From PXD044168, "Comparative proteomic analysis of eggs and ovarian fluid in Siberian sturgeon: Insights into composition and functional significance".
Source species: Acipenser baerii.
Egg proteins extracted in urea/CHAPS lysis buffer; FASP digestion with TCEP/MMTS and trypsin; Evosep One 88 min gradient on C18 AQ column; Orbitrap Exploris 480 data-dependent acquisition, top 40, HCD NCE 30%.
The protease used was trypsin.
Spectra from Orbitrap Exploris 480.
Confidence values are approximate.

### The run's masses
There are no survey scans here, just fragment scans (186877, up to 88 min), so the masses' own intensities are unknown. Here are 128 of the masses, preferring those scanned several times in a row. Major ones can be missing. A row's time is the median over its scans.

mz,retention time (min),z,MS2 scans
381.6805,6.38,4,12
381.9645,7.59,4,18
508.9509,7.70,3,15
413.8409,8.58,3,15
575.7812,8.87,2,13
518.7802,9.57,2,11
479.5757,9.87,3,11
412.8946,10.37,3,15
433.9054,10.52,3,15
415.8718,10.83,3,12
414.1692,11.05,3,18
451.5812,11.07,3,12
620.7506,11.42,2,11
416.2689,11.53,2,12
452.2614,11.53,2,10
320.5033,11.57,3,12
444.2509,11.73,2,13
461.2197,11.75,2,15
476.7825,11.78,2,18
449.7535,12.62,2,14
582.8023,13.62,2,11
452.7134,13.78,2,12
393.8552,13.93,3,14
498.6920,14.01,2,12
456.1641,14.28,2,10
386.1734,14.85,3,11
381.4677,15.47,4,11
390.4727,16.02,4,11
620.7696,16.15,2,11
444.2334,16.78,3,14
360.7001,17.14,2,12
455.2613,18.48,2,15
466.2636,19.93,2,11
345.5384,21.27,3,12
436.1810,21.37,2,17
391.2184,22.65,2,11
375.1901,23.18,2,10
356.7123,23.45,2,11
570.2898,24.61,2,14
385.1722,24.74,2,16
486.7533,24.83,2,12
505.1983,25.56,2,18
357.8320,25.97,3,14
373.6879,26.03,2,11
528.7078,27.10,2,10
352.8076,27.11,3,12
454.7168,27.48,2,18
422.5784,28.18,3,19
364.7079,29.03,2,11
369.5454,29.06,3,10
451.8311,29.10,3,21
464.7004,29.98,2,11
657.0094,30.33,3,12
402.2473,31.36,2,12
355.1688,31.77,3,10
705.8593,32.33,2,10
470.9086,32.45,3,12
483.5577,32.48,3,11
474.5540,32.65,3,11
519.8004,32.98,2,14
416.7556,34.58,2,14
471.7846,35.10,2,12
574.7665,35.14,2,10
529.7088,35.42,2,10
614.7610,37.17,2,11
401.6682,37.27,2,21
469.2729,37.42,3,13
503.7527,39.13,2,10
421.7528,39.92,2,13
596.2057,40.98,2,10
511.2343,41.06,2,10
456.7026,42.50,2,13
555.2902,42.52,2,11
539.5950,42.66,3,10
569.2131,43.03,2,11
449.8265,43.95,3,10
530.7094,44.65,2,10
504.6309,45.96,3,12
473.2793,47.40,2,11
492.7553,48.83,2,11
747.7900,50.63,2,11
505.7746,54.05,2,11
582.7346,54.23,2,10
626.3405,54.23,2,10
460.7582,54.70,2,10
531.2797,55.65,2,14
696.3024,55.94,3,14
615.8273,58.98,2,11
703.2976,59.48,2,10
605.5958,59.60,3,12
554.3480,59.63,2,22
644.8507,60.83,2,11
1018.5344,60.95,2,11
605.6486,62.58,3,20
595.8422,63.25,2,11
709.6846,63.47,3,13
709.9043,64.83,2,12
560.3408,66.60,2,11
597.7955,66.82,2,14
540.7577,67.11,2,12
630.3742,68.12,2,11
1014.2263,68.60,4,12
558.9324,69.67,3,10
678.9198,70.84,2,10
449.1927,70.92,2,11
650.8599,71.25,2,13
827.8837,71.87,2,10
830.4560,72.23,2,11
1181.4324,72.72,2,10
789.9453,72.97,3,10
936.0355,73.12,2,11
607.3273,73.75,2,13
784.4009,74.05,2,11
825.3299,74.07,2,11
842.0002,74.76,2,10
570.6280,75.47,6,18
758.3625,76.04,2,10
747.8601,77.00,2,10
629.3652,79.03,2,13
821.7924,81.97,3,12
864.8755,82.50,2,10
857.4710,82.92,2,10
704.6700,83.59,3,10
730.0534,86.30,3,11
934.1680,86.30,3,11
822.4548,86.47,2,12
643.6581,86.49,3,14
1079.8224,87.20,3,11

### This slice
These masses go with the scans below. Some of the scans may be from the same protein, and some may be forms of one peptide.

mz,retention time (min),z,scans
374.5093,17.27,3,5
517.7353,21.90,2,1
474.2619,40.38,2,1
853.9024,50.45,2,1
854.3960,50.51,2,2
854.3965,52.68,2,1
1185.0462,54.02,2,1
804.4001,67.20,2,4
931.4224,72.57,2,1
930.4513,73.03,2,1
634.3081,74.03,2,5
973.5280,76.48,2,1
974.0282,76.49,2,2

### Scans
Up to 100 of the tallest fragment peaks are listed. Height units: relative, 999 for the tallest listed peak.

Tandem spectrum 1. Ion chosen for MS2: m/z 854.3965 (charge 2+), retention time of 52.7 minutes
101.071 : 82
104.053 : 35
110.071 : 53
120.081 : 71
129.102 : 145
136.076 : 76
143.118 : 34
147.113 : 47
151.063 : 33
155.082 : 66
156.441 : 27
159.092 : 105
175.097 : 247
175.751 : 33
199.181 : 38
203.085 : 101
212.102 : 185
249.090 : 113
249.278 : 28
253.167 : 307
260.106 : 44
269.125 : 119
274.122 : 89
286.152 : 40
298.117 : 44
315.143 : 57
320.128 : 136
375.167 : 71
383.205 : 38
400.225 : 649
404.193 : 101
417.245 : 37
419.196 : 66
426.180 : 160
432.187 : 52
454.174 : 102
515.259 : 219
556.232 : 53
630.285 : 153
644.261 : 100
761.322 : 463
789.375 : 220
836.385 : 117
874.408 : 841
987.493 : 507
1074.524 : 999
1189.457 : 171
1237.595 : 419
Peptide: AMGPNYSIIMDN(deam)GPAR (0.99)
Peak assignments:
y5 515.259
y6 630.285
y7 761.322
y8 874.408
y9 987.493
y10 1074.524
y11 1237.595
b2 203.085
b3 260.106
y4-17 383.205
b5-17 454.174
int(GP) 155.082
int(PN) 212.102
int(GPN) 269.125
int(PNY) 375.167
int(GPNY) 432.187
imm M 104.053
imm Y 136.076

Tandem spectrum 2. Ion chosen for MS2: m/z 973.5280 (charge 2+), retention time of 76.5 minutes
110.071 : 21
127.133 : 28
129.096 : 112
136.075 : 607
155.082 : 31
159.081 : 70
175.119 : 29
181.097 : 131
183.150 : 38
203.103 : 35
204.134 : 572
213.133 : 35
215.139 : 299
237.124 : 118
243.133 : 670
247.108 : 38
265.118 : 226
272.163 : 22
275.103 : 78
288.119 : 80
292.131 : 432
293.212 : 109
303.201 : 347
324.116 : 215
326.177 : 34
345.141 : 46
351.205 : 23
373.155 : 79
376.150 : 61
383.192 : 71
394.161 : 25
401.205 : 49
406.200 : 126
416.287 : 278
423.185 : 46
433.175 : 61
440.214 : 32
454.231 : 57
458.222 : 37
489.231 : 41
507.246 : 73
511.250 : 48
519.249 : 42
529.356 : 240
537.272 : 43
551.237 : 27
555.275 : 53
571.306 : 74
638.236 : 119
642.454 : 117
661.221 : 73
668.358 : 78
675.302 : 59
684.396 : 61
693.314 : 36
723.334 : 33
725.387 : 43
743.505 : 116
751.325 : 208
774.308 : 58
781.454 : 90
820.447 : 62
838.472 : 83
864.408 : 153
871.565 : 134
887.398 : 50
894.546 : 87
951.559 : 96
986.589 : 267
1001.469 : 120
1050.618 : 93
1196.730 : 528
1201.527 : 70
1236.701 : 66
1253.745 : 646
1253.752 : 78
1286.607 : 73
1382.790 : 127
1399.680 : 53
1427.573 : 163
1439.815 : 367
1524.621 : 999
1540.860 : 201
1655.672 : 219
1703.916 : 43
Peptide: LEYTGEGPIDQTLLLVGK (0.99)
Peak assignments:
y2 204.134
y3 303.201
y4 416.287
y6 642.454
y7 743.505
y8 871.565
y9 986.589
y11 1196.730
y12 1253.745
y13 1382.790
y14 1439.815
y15 1540.860
y16 1703.916
b2 243.133
b3 406.200
b4 507.246
b6 693.314
y12-17 1236.701
b4-18 489.231
b6-18 675.302
b12-18 1286.607
b13-18 1399.680
a2 215.139
int(GP) 155.082
int(YT-28) 237.124
int(YT-18) 247.108
int(YT) 265.118
int(TGE) 288.119
int(DQT) 345.141
int(EYT-18) 376.150
int(GPID) 383.192
int(EYT) 394.161
int(PIDQ) 454.231
int(IDQT) 458.222
int(PIDQT) 555.275
int(PIDQTL) 668.358
imm Y 136.075

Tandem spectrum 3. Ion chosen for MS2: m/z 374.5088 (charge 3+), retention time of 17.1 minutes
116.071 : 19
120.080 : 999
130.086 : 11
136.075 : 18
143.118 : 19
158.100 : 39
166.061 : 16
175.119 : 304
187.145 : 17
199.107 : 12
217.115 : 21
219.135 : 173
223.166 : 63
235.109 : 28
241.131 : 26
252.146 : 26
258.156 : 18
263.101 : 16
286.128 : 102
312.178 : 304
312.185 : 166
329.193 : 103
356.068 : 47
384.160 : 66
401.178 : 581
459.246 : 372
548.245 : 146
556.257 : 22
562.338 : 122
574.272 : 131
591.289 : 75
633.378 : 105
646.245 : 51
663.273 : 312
Peptide: REDFDFHR (0.99)
Peak assignments:
y1 175.119
y2 312.178
y3 459.246
y4 574.272
b3 401.178
b4 548.245
b5 663.273
y4-18 556.257
b5-17 646.245
a2 258.156
int(DF-28) 235.109
int(DF) 263.101
imm F 120.080

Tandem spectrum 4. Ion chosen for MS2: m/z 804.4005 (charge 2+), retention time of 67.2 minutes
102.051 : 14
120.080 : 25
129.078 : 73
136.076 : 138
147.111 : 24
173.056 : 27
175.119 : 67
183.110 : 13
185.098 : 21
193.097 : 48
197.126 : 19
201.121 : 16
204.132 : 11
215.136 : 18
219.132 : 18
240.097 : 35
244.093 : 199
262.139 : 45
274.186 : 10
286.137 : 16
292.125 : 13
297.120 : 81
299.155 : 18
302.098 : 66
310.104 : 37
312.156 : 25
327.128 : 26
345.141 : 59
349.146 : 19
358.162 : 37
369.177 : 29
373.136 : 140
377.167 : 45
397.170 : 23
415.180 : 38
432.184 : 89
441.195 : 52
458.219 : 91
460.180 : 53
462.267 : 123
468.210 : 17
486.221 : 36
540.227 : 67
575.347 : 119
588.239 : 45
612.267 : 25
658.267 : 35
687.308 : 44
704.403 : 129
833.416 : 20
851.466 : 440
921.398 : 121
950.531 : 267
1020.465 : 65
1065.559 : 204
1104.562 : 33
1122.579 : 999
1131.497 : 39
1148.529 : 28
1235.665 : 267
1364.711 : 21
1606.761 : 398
Peptide: AGDELGDVFEISTVR (0.99)
Peak assignments:
y1 175.119
y2 274.186
y4 462.267
y5 575.347
y7 851.466
y8 950.531
y9 1065.559
y10 1122.579
y11 1235.665
y12 1364.711
b3 244.093
b4 373.136
b5 486.221
b7 658.267
y10-18 1104.562
b5-18 468.210
a4 345.141
int(GD) 173.056
int(LGD) 286.137
int(GDE) 302.098
int(DEL) 358.162
int(GDEL) 415.180
imm F 120.080

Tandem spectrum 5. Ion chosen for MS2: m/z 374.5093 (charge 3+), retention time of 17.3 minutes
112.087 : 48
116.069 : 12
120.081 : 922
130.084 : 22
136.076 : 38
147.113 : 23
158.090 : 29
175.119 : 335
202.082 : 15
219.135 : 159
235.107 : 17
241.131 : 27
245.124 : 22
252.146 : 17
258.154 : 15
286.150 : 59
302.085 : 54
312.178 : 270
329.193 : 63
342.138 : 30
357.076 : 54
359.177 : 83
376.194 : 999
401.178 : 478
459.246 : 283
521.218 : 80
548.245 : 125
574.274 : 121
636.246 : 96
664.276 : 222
The same precursor as scan 3 and at about the same time. The peaks in common include scan 3's b3, b4, y1, y2, y3 and y4.
Peptide: REDFDFHR (0.99)
Peak assignments:
y1 175.119
y2 312.178
y3 459.246
y4 574.274
b2 286.150
b3 401.178
b4 548.245
y1-17 158.090
a2 258.154
imm R-17 112.087
imm F 120.081

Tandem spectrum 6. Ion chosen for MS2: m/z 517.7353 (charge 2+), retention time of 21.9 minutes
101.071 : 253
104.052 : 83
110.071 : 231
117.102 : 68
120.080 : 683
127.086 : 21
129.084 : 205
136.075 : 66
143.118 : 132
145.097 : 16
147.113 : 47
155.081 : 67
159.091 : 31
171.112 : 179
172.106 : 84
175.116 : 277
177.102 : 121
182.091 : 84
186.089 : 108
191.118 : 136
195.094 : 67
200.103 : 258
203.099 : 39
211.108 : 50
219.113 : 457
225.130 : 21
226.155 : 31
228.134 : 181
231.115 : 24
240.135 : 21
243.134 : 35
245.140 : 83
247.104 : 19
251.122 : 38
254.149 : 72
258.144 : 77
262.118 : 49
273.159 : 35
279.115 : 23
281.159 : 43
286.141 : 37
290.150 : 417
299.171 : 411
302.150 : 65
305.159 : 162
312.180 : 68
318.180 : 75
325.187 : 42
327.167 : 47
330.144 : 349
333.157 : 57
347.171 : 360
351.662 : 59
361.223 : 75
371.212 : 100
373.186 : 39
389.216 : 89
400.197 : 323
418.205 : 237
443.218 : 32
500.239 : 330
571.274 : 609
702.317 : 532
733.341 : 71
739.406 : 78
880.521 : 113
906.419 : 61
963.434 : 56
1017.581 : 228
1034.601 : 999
Peptide: AGGFMAGMHR (0.99)
Peak assignments:
y1 175.116
y2 312.180
y3 443.218
y4 500.239
y5 571.274
y5^2 286.141
y6 702.317
y6^2 351.662
y8 906.419
y9 963.434
b3 186.089
b4 333.157
a2 101.071
a4 305.159
int(GGF) 262.118
imm M 104.052
imm H 110.071
imm F 120.080

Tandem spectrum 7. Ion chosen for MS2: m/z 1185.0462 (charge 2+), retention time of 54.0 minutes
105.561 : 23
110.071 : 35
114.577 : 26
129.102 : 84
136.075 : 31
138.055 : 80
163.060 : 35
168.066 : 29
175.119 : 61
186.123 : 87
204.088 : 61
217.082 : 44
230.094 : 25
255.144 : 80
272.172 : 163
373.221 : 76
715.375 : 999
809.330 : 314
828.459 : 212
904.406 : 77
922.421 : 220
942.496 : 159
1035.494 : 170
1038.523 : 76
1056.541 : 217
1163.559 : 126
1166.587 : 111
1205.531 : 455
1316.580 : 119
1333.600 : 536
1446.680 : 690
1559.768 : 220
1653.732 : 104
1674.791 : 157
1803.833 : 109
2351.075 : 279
Peptide: GKSEYEDILQC(mmts)NNLPSSATPR isolated at M+1 (0.99)
Peak assignments:
y1 175.119
y2 272.172
y3 373.221
y7 715.375
y8 828.459
y9 942.496
y10 1056.541
y11 1205.531
y12 1333.600
y13 1446.680
y14 1559.768
y15 1674.791
y16 1803.833
b2 186.123
b7 809.330
b8 922.421
b9 1035.494
b10 1163.559
b14 1653.732
y10-18 1038.523
y12-17 1316.580
b3-18 255.144
b8-18 904.406
int(SE) 217.082
imm Y 136.075

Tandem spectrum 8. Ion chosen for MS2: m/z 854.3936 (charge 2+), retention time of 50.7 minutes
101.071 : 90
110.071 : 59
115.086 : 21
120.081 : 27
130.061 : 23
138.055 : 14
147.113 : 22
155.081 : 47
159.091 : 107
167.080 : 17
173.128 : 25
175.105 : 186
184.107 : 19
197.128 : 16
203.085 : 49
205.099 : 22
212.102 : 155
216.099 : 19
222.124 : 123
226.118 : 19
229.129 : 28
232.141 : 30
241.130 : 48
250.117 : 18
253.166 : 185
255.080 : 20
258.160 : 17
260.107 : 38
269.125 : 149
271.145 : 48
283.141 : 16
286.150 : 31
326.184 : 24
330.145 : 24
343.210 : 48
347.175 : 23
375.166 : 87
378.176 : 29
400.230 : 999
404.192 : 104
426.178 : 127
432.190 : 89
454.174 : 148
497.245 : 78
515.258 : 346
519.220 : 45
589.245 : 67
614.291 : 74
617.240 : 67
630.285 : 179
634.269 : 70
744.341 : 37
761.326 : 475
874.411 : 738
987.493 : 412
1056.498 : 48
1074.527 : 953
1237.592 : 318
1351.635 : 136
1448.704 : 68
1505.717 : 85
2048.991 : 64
Same precursor as scan 1, but 2 min earlier. The peaks in common include that scan's b3, y5, y6, y7, y8, y9, y10 and y11.
Peptide: AMGPNYSIIMDN(deam)GPAR (0.99)
Peak assignments:
y3 343.210
y4 400.230
y5 515.258
y6 630.285
y7 761.326
y8 874.411
y9 987.493
y10 1074.527
y11 1237.592
y12 1351.635
y14 1505.717
b2 203.085
b3 260.107
b6 634.269
y2-17 229.129
y3-17 326.184
b5-17 454.174
b6-17 617.240
int(GP) 155.081
int(PN-28) 184.107
int(PN) 212.102
int(GPA) 226.118
int(GPN) 269.125
int(PNY) 375.166
int(GPNY) 432.190

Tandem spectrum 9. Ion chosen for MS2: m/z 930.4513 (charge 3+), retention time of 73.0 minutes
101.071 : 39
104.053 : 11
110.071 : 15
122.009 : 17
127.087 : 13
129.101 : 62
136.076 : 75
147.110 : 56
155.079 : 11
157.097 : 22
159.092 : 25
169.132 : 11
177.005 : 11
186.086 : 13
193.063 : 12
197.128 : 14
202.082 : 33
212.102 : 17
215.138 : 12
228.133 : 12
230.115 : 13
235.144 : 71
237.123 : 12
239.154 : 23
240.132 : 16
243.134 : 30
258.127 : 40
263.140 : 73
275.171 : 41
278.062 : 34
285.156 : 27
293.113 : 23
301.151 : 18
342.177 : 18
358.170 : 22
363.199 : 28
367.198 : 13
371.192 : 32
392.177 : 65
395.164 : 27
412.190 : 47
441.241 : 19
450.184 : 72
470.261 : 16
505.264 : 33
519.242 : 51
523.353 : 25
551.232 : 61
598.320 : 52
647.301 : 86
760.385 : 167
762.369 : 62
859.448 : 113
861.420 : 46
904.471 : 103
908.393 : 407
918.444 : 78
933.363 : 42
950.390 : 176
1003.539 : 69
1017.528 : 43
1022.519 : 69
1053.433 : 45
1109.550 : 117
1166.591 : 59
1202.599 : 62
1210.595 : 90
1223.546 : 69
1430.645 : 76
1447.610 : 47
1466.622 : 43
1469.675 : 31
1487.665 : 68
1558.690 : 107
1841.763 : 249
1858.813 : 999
Peptide: VLGAMAMVRNSVGADC(mmts)YVADELITSR isolated at M+2 (0.65); alternatively another sequence or form (0.35)
Peak assignments:
y3 363.199
y8 904.471
y9 1003.539
y10 1166.591
y12 1430.645
y14 1558.690
y17 1858.813
int(VGA) 228.133
int(NSV) 301.151
int(NSVG) 358.170
imm M 104.053
imm Y 136.076

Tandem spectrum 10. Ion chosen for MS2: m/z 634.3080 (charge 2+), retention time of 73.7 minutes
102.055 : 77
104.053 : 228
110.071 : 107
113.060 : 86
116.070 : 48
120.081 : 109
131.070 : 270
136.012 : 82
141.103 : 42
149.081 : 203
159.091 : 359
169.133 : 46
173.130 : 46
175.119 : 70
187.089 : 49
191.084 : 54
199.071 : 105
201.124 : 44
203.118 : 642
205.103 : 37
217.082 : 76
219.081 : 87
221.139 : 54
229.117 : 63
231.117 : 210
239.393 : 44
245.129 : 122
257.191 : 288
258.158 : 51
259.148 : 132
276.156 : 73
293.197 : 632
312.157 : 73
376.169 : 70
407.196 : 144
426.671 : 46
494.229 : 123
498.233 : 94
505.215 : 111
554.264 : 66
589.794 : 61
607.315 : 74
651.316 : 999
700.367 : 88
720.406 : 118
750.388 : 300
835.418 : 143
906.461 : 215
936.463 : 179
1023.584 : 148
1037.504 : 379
Peptide: MVMADLLSEMK (0.98)
Peak assignments:
y3 407.196
y4 494.229
y5 607.315
y6 720.406
y7 835.418
y8 906.461
y9 1037.504
b2 231.117
a2 203.118
imm E 102.055
imm M 104.053

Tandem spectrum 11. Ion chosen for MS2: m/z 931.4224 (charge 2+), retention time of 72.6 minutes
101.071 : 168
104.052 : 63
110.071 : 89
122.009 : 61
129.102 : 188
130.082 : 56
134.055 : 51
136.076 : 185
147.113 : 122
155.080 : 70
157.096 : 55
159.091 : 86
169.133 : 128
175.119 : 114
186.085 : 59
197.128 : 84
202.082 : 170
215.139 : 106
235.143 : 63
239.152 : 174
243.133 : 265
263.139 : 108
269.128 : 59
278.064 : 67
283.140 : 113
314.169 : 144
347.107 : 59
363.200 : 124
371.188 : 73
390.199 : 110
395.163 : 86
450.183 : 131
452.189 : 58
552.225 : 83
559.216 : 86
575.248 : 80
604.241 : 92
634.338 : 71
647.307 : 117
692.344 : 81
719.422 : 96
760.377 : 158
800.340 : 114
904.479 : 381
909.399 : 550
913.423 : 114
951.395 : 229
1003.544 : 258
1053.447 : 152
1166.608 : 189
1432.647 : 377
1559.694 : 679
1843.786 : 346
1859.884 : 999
Peptide: NSVGADC(mmts)YVADELITSR isolated at M+3 (0.90)
Peak assignments:
y1 175.119
y3 363.200
y8 904.479
y9 1003.544
y10 1166.608
b2 202.082
b3-18 283.140
imm Y 136.076

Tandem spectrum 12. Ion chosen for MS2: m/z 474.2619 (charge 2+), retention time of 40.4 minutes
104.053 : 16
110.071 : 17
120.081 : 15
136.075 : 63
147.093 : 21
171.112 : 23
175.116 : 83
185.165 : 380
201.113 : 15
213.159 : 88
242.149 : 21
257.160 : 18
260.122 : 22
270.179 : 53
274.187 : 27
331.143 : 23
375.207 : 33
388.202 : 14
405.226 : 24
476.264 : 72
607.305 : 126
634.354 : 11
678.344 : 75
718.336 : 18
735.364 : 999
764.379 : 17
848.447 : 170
Peptide: VLGAMAMVR (0.99)
Peak assignments:
y1 175.116
y2 274.187
y3 405.226
y4 476.264
y5 607.305
y6 678.344
y7 735.364
y8 848.447
b2 213.159
b3 270.179
y2-17 257.160
y3-17 388.202
y7-17 718.336
a2 185.165
int(LG) 171.112
int(LGA) 242.149
int(GAMA) 331.143
imm M 104.053

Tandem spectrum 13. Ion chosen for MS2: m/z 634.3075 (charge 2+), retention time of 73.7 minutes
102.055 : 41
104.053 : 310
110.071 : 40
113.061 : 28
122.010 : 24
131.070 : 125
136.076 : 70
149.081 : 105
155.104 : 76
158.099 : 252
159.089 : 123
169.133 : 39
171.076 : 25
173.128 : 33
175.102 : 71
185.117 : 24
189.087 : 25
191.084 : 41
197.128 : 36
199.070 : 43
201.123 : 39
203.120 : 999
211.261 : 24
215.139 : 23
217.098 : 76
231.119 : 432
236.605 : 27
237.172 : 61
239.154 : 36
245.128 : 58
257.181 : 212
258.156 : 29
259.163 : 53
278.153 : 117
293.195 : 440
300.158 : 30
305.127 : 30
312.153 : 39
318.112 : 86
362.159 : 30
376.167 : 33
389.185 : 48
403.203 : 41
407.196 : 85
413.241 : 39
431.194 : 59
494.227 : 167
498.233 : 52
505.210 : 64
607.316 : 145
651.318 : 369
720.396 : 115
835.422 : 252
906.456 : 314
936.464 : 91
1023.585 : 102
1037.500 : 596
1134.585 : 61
Same precursor as scan 10 and at about the same time. Shared peaks include scan 10's b2, y3, y4, y5, y6, y7, y8 and y9.
Peptide: MVMADLLSEMK (0.99)
Peak assignments:
y2 278.153
y3 407.196
y4 494.227
y5 607.316
y6 720.396
y7 835.422
y8 906.456
y9 1037.500
b2 231.119
b3 362.159
y3-18 389.185
a2 203.120
int(LS-28) 173.128
int(LS) 201.123
int(ADL) 300.158
int(MAD) 318.112
int(ADLL) 413.241
int(MADL) 431.194
imm E 102.055
imm M 104.053

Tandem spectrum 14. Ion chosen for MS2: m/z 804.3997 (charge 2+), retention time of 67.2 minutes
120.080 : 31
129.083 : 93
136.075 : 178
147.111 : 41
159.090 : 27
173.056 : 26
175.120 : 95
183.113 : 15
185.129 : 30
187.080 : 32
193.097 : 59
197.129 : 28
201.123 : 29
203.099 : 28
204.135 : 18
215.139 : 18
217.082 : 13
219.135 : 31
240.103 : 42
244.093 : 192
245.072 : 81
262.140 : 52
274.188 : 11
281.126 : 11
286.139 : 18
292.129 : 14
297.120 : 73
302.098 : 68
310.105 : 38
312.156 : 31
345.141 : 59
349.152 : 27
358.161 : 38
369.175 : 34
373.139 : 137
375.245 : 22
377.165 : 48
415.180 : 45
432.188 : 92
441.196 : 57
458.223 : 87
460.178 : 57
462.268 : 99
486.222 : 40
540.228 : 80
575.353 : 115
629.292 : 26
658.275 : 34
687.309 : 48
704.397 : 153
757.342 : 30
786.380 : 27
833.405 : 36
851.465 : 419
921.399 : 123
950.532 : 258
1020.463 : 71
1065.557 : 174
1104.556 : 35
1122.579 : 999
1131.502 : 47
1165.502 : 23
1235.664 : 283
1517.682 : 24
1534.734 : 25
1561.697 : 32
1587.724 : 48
The same precursor as scan 4 and at about the same time. The peaks in common include that scan's y2, y4, y5, y7, y8, y9, y10 and y11.
Peptide: AGDELGDVFEISTVR (0.99)
Peak assignments:
y1 175.120
y2 274.188
y4 462.268
y5 575.353
y6 704.397
y7 851.465
y8 950.532
y9 1065.557
y10 1122.579
y11 1235.664
b3 244.093
b4 373.139
b5 486.222
b7 658.275
b8 757.342
a4 345.141
a5 458.223
int(GD) 173.056
int(IS-18) 183.113
int(IS) 201.123
int(LGD) 286.139
int(GDE) 302.098
int(DEL) 358.161
imm F 120.080

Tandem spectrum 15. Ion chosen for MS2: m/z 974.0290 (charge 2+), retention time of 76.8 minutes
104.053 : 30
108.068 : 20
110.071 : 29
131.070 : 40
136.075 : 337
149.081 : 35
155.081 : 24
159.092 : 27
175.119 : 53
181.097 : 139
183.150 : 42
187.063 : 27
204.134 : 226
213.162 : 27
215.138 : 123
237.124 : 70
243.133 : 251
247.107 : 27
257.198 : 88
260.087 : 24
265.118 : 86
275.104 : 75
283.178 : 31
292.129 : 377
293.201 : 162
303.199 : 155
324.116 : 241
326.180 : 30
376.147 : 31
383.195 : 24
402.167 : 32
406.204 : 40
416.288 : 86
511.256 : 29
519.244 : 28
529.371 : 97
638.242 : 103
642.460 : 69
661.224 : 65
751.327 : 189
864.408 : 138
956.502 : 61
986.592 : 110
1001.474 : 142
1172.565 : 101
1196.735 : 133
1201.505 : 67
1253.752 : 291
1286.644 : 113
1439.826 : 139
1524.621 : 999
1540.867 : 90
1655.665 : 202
Peptide: LEYTGEGPIDQTLLLVGK isolated at M+1 (0.99)
Peak assignments:
y2 204.134
y3 303.199
y4 416.288
y5 529.371
y6 642.460
y9 986.592
y11 1196.735
y12 1253.752
y14 1439.826
y15 1540.867
b2 243.133
b3 406.204
a2 215.138
int(GPID) 383.195
imm Y 136.075

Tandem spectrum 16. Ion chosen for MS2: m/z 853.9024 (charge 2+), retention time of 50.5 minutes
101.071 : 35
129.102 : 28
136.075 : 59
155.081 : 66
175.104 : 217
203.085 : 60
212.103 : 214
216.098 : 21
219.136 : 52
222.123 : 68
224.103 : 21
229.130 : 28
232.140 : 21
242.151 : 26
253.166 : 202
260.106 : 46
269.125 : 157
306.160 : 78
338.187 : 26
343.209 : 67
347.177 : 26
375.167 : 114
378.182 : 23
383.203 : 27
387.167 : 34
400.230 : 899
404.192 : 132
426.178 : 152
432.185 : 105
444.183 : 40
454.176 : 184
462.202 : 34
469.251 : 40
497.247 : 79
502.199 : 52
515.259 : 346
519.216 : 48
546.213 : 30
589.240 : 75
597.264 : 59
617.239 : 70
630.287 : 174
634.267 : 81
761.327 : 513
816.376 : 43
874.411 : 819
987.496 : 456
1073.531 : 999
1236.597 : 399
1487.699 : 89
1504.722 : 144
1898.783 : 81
Compared with scan 8, the neutral mass is about 0.98 Da lighter. Shared peaks include that scan's b2, b3, b6, y3 and y4. Moved by the same mass: scan 8's y10 to 1073.531, y11 to 1236.597, y14 to 1504.722.
Peptide: AMGPNYSIIMDNGPAR (0.90)
Peak assignments:
y3 343.209
y4 400.230
y10 1073.531
y11 1236.597
y14 1504.722
b2 203.085
b3 260.106
b6 634.267
y2-17 229.130
y4-17 383.203
y5-17 497.247
y14-17 1487.699
b5-17 454.176
b6-17 617.239
b8-18 816.376
int(GP) 155.081
int(PN) 212.103
int(GPN) 269.125
int(PNY) 375.167
int(GPNY) 432.185
int(PNYS) 462.202
imm Y 136.075

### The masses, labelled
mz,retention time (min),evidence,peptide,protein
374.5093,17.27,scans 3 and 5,REDFDFHR,lap-2
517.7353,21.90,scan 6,AGGFMAGMHR,lap-2
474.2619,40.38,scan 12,VLGAMAMVR,lap-2
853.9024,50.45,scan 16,AMGPNYSIIMDNGPAR,lap-2
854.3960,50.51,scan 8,AMGPNYSIIMDN(deam)GPAR,lap-2
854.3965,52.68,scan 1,AMGPNYSIIMDN(deam)GPAR,lap-2
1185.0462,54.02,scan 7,GKSEYEDILQC(mmts)NNLPSSATPR isolated at M+1,lap-2
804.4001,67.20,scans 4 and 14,AGDELGDVFEISTVR,lap-2
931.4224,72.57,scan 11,NSVGADC(mmts)YVADELITSR isolated at M+3,lap-2
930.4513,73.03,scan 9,VLGAMAMVRNSVGADC(mmts)YVADELITSR isolated at M+2 (uncertain),"lap-2, if the peptide is right"
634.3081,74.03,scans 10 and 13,MVMADLLSEMK,lap-2
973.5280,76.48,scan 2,LEYTGEGPIDQTLLLVGK,lap-2
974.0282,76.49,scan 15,LEYTGEGPIDQTLLLVGK isolated at M+1,lap-2

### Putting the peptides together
- Scans 1, 2, 3, 4, 5, 6, 7, 8, 10, 11, 12, 13, 14, 15 and 16: 9 peptides of Aminopeptidase W07G4.4 (lap-2, A0AAD8CPG9, Acipenser oxyrinchus). These scans cover residues 246-263, 276-285, 310-335, 351-361, 385-400 and 411-454 of its 515 residues. Scan 9 may belong here too.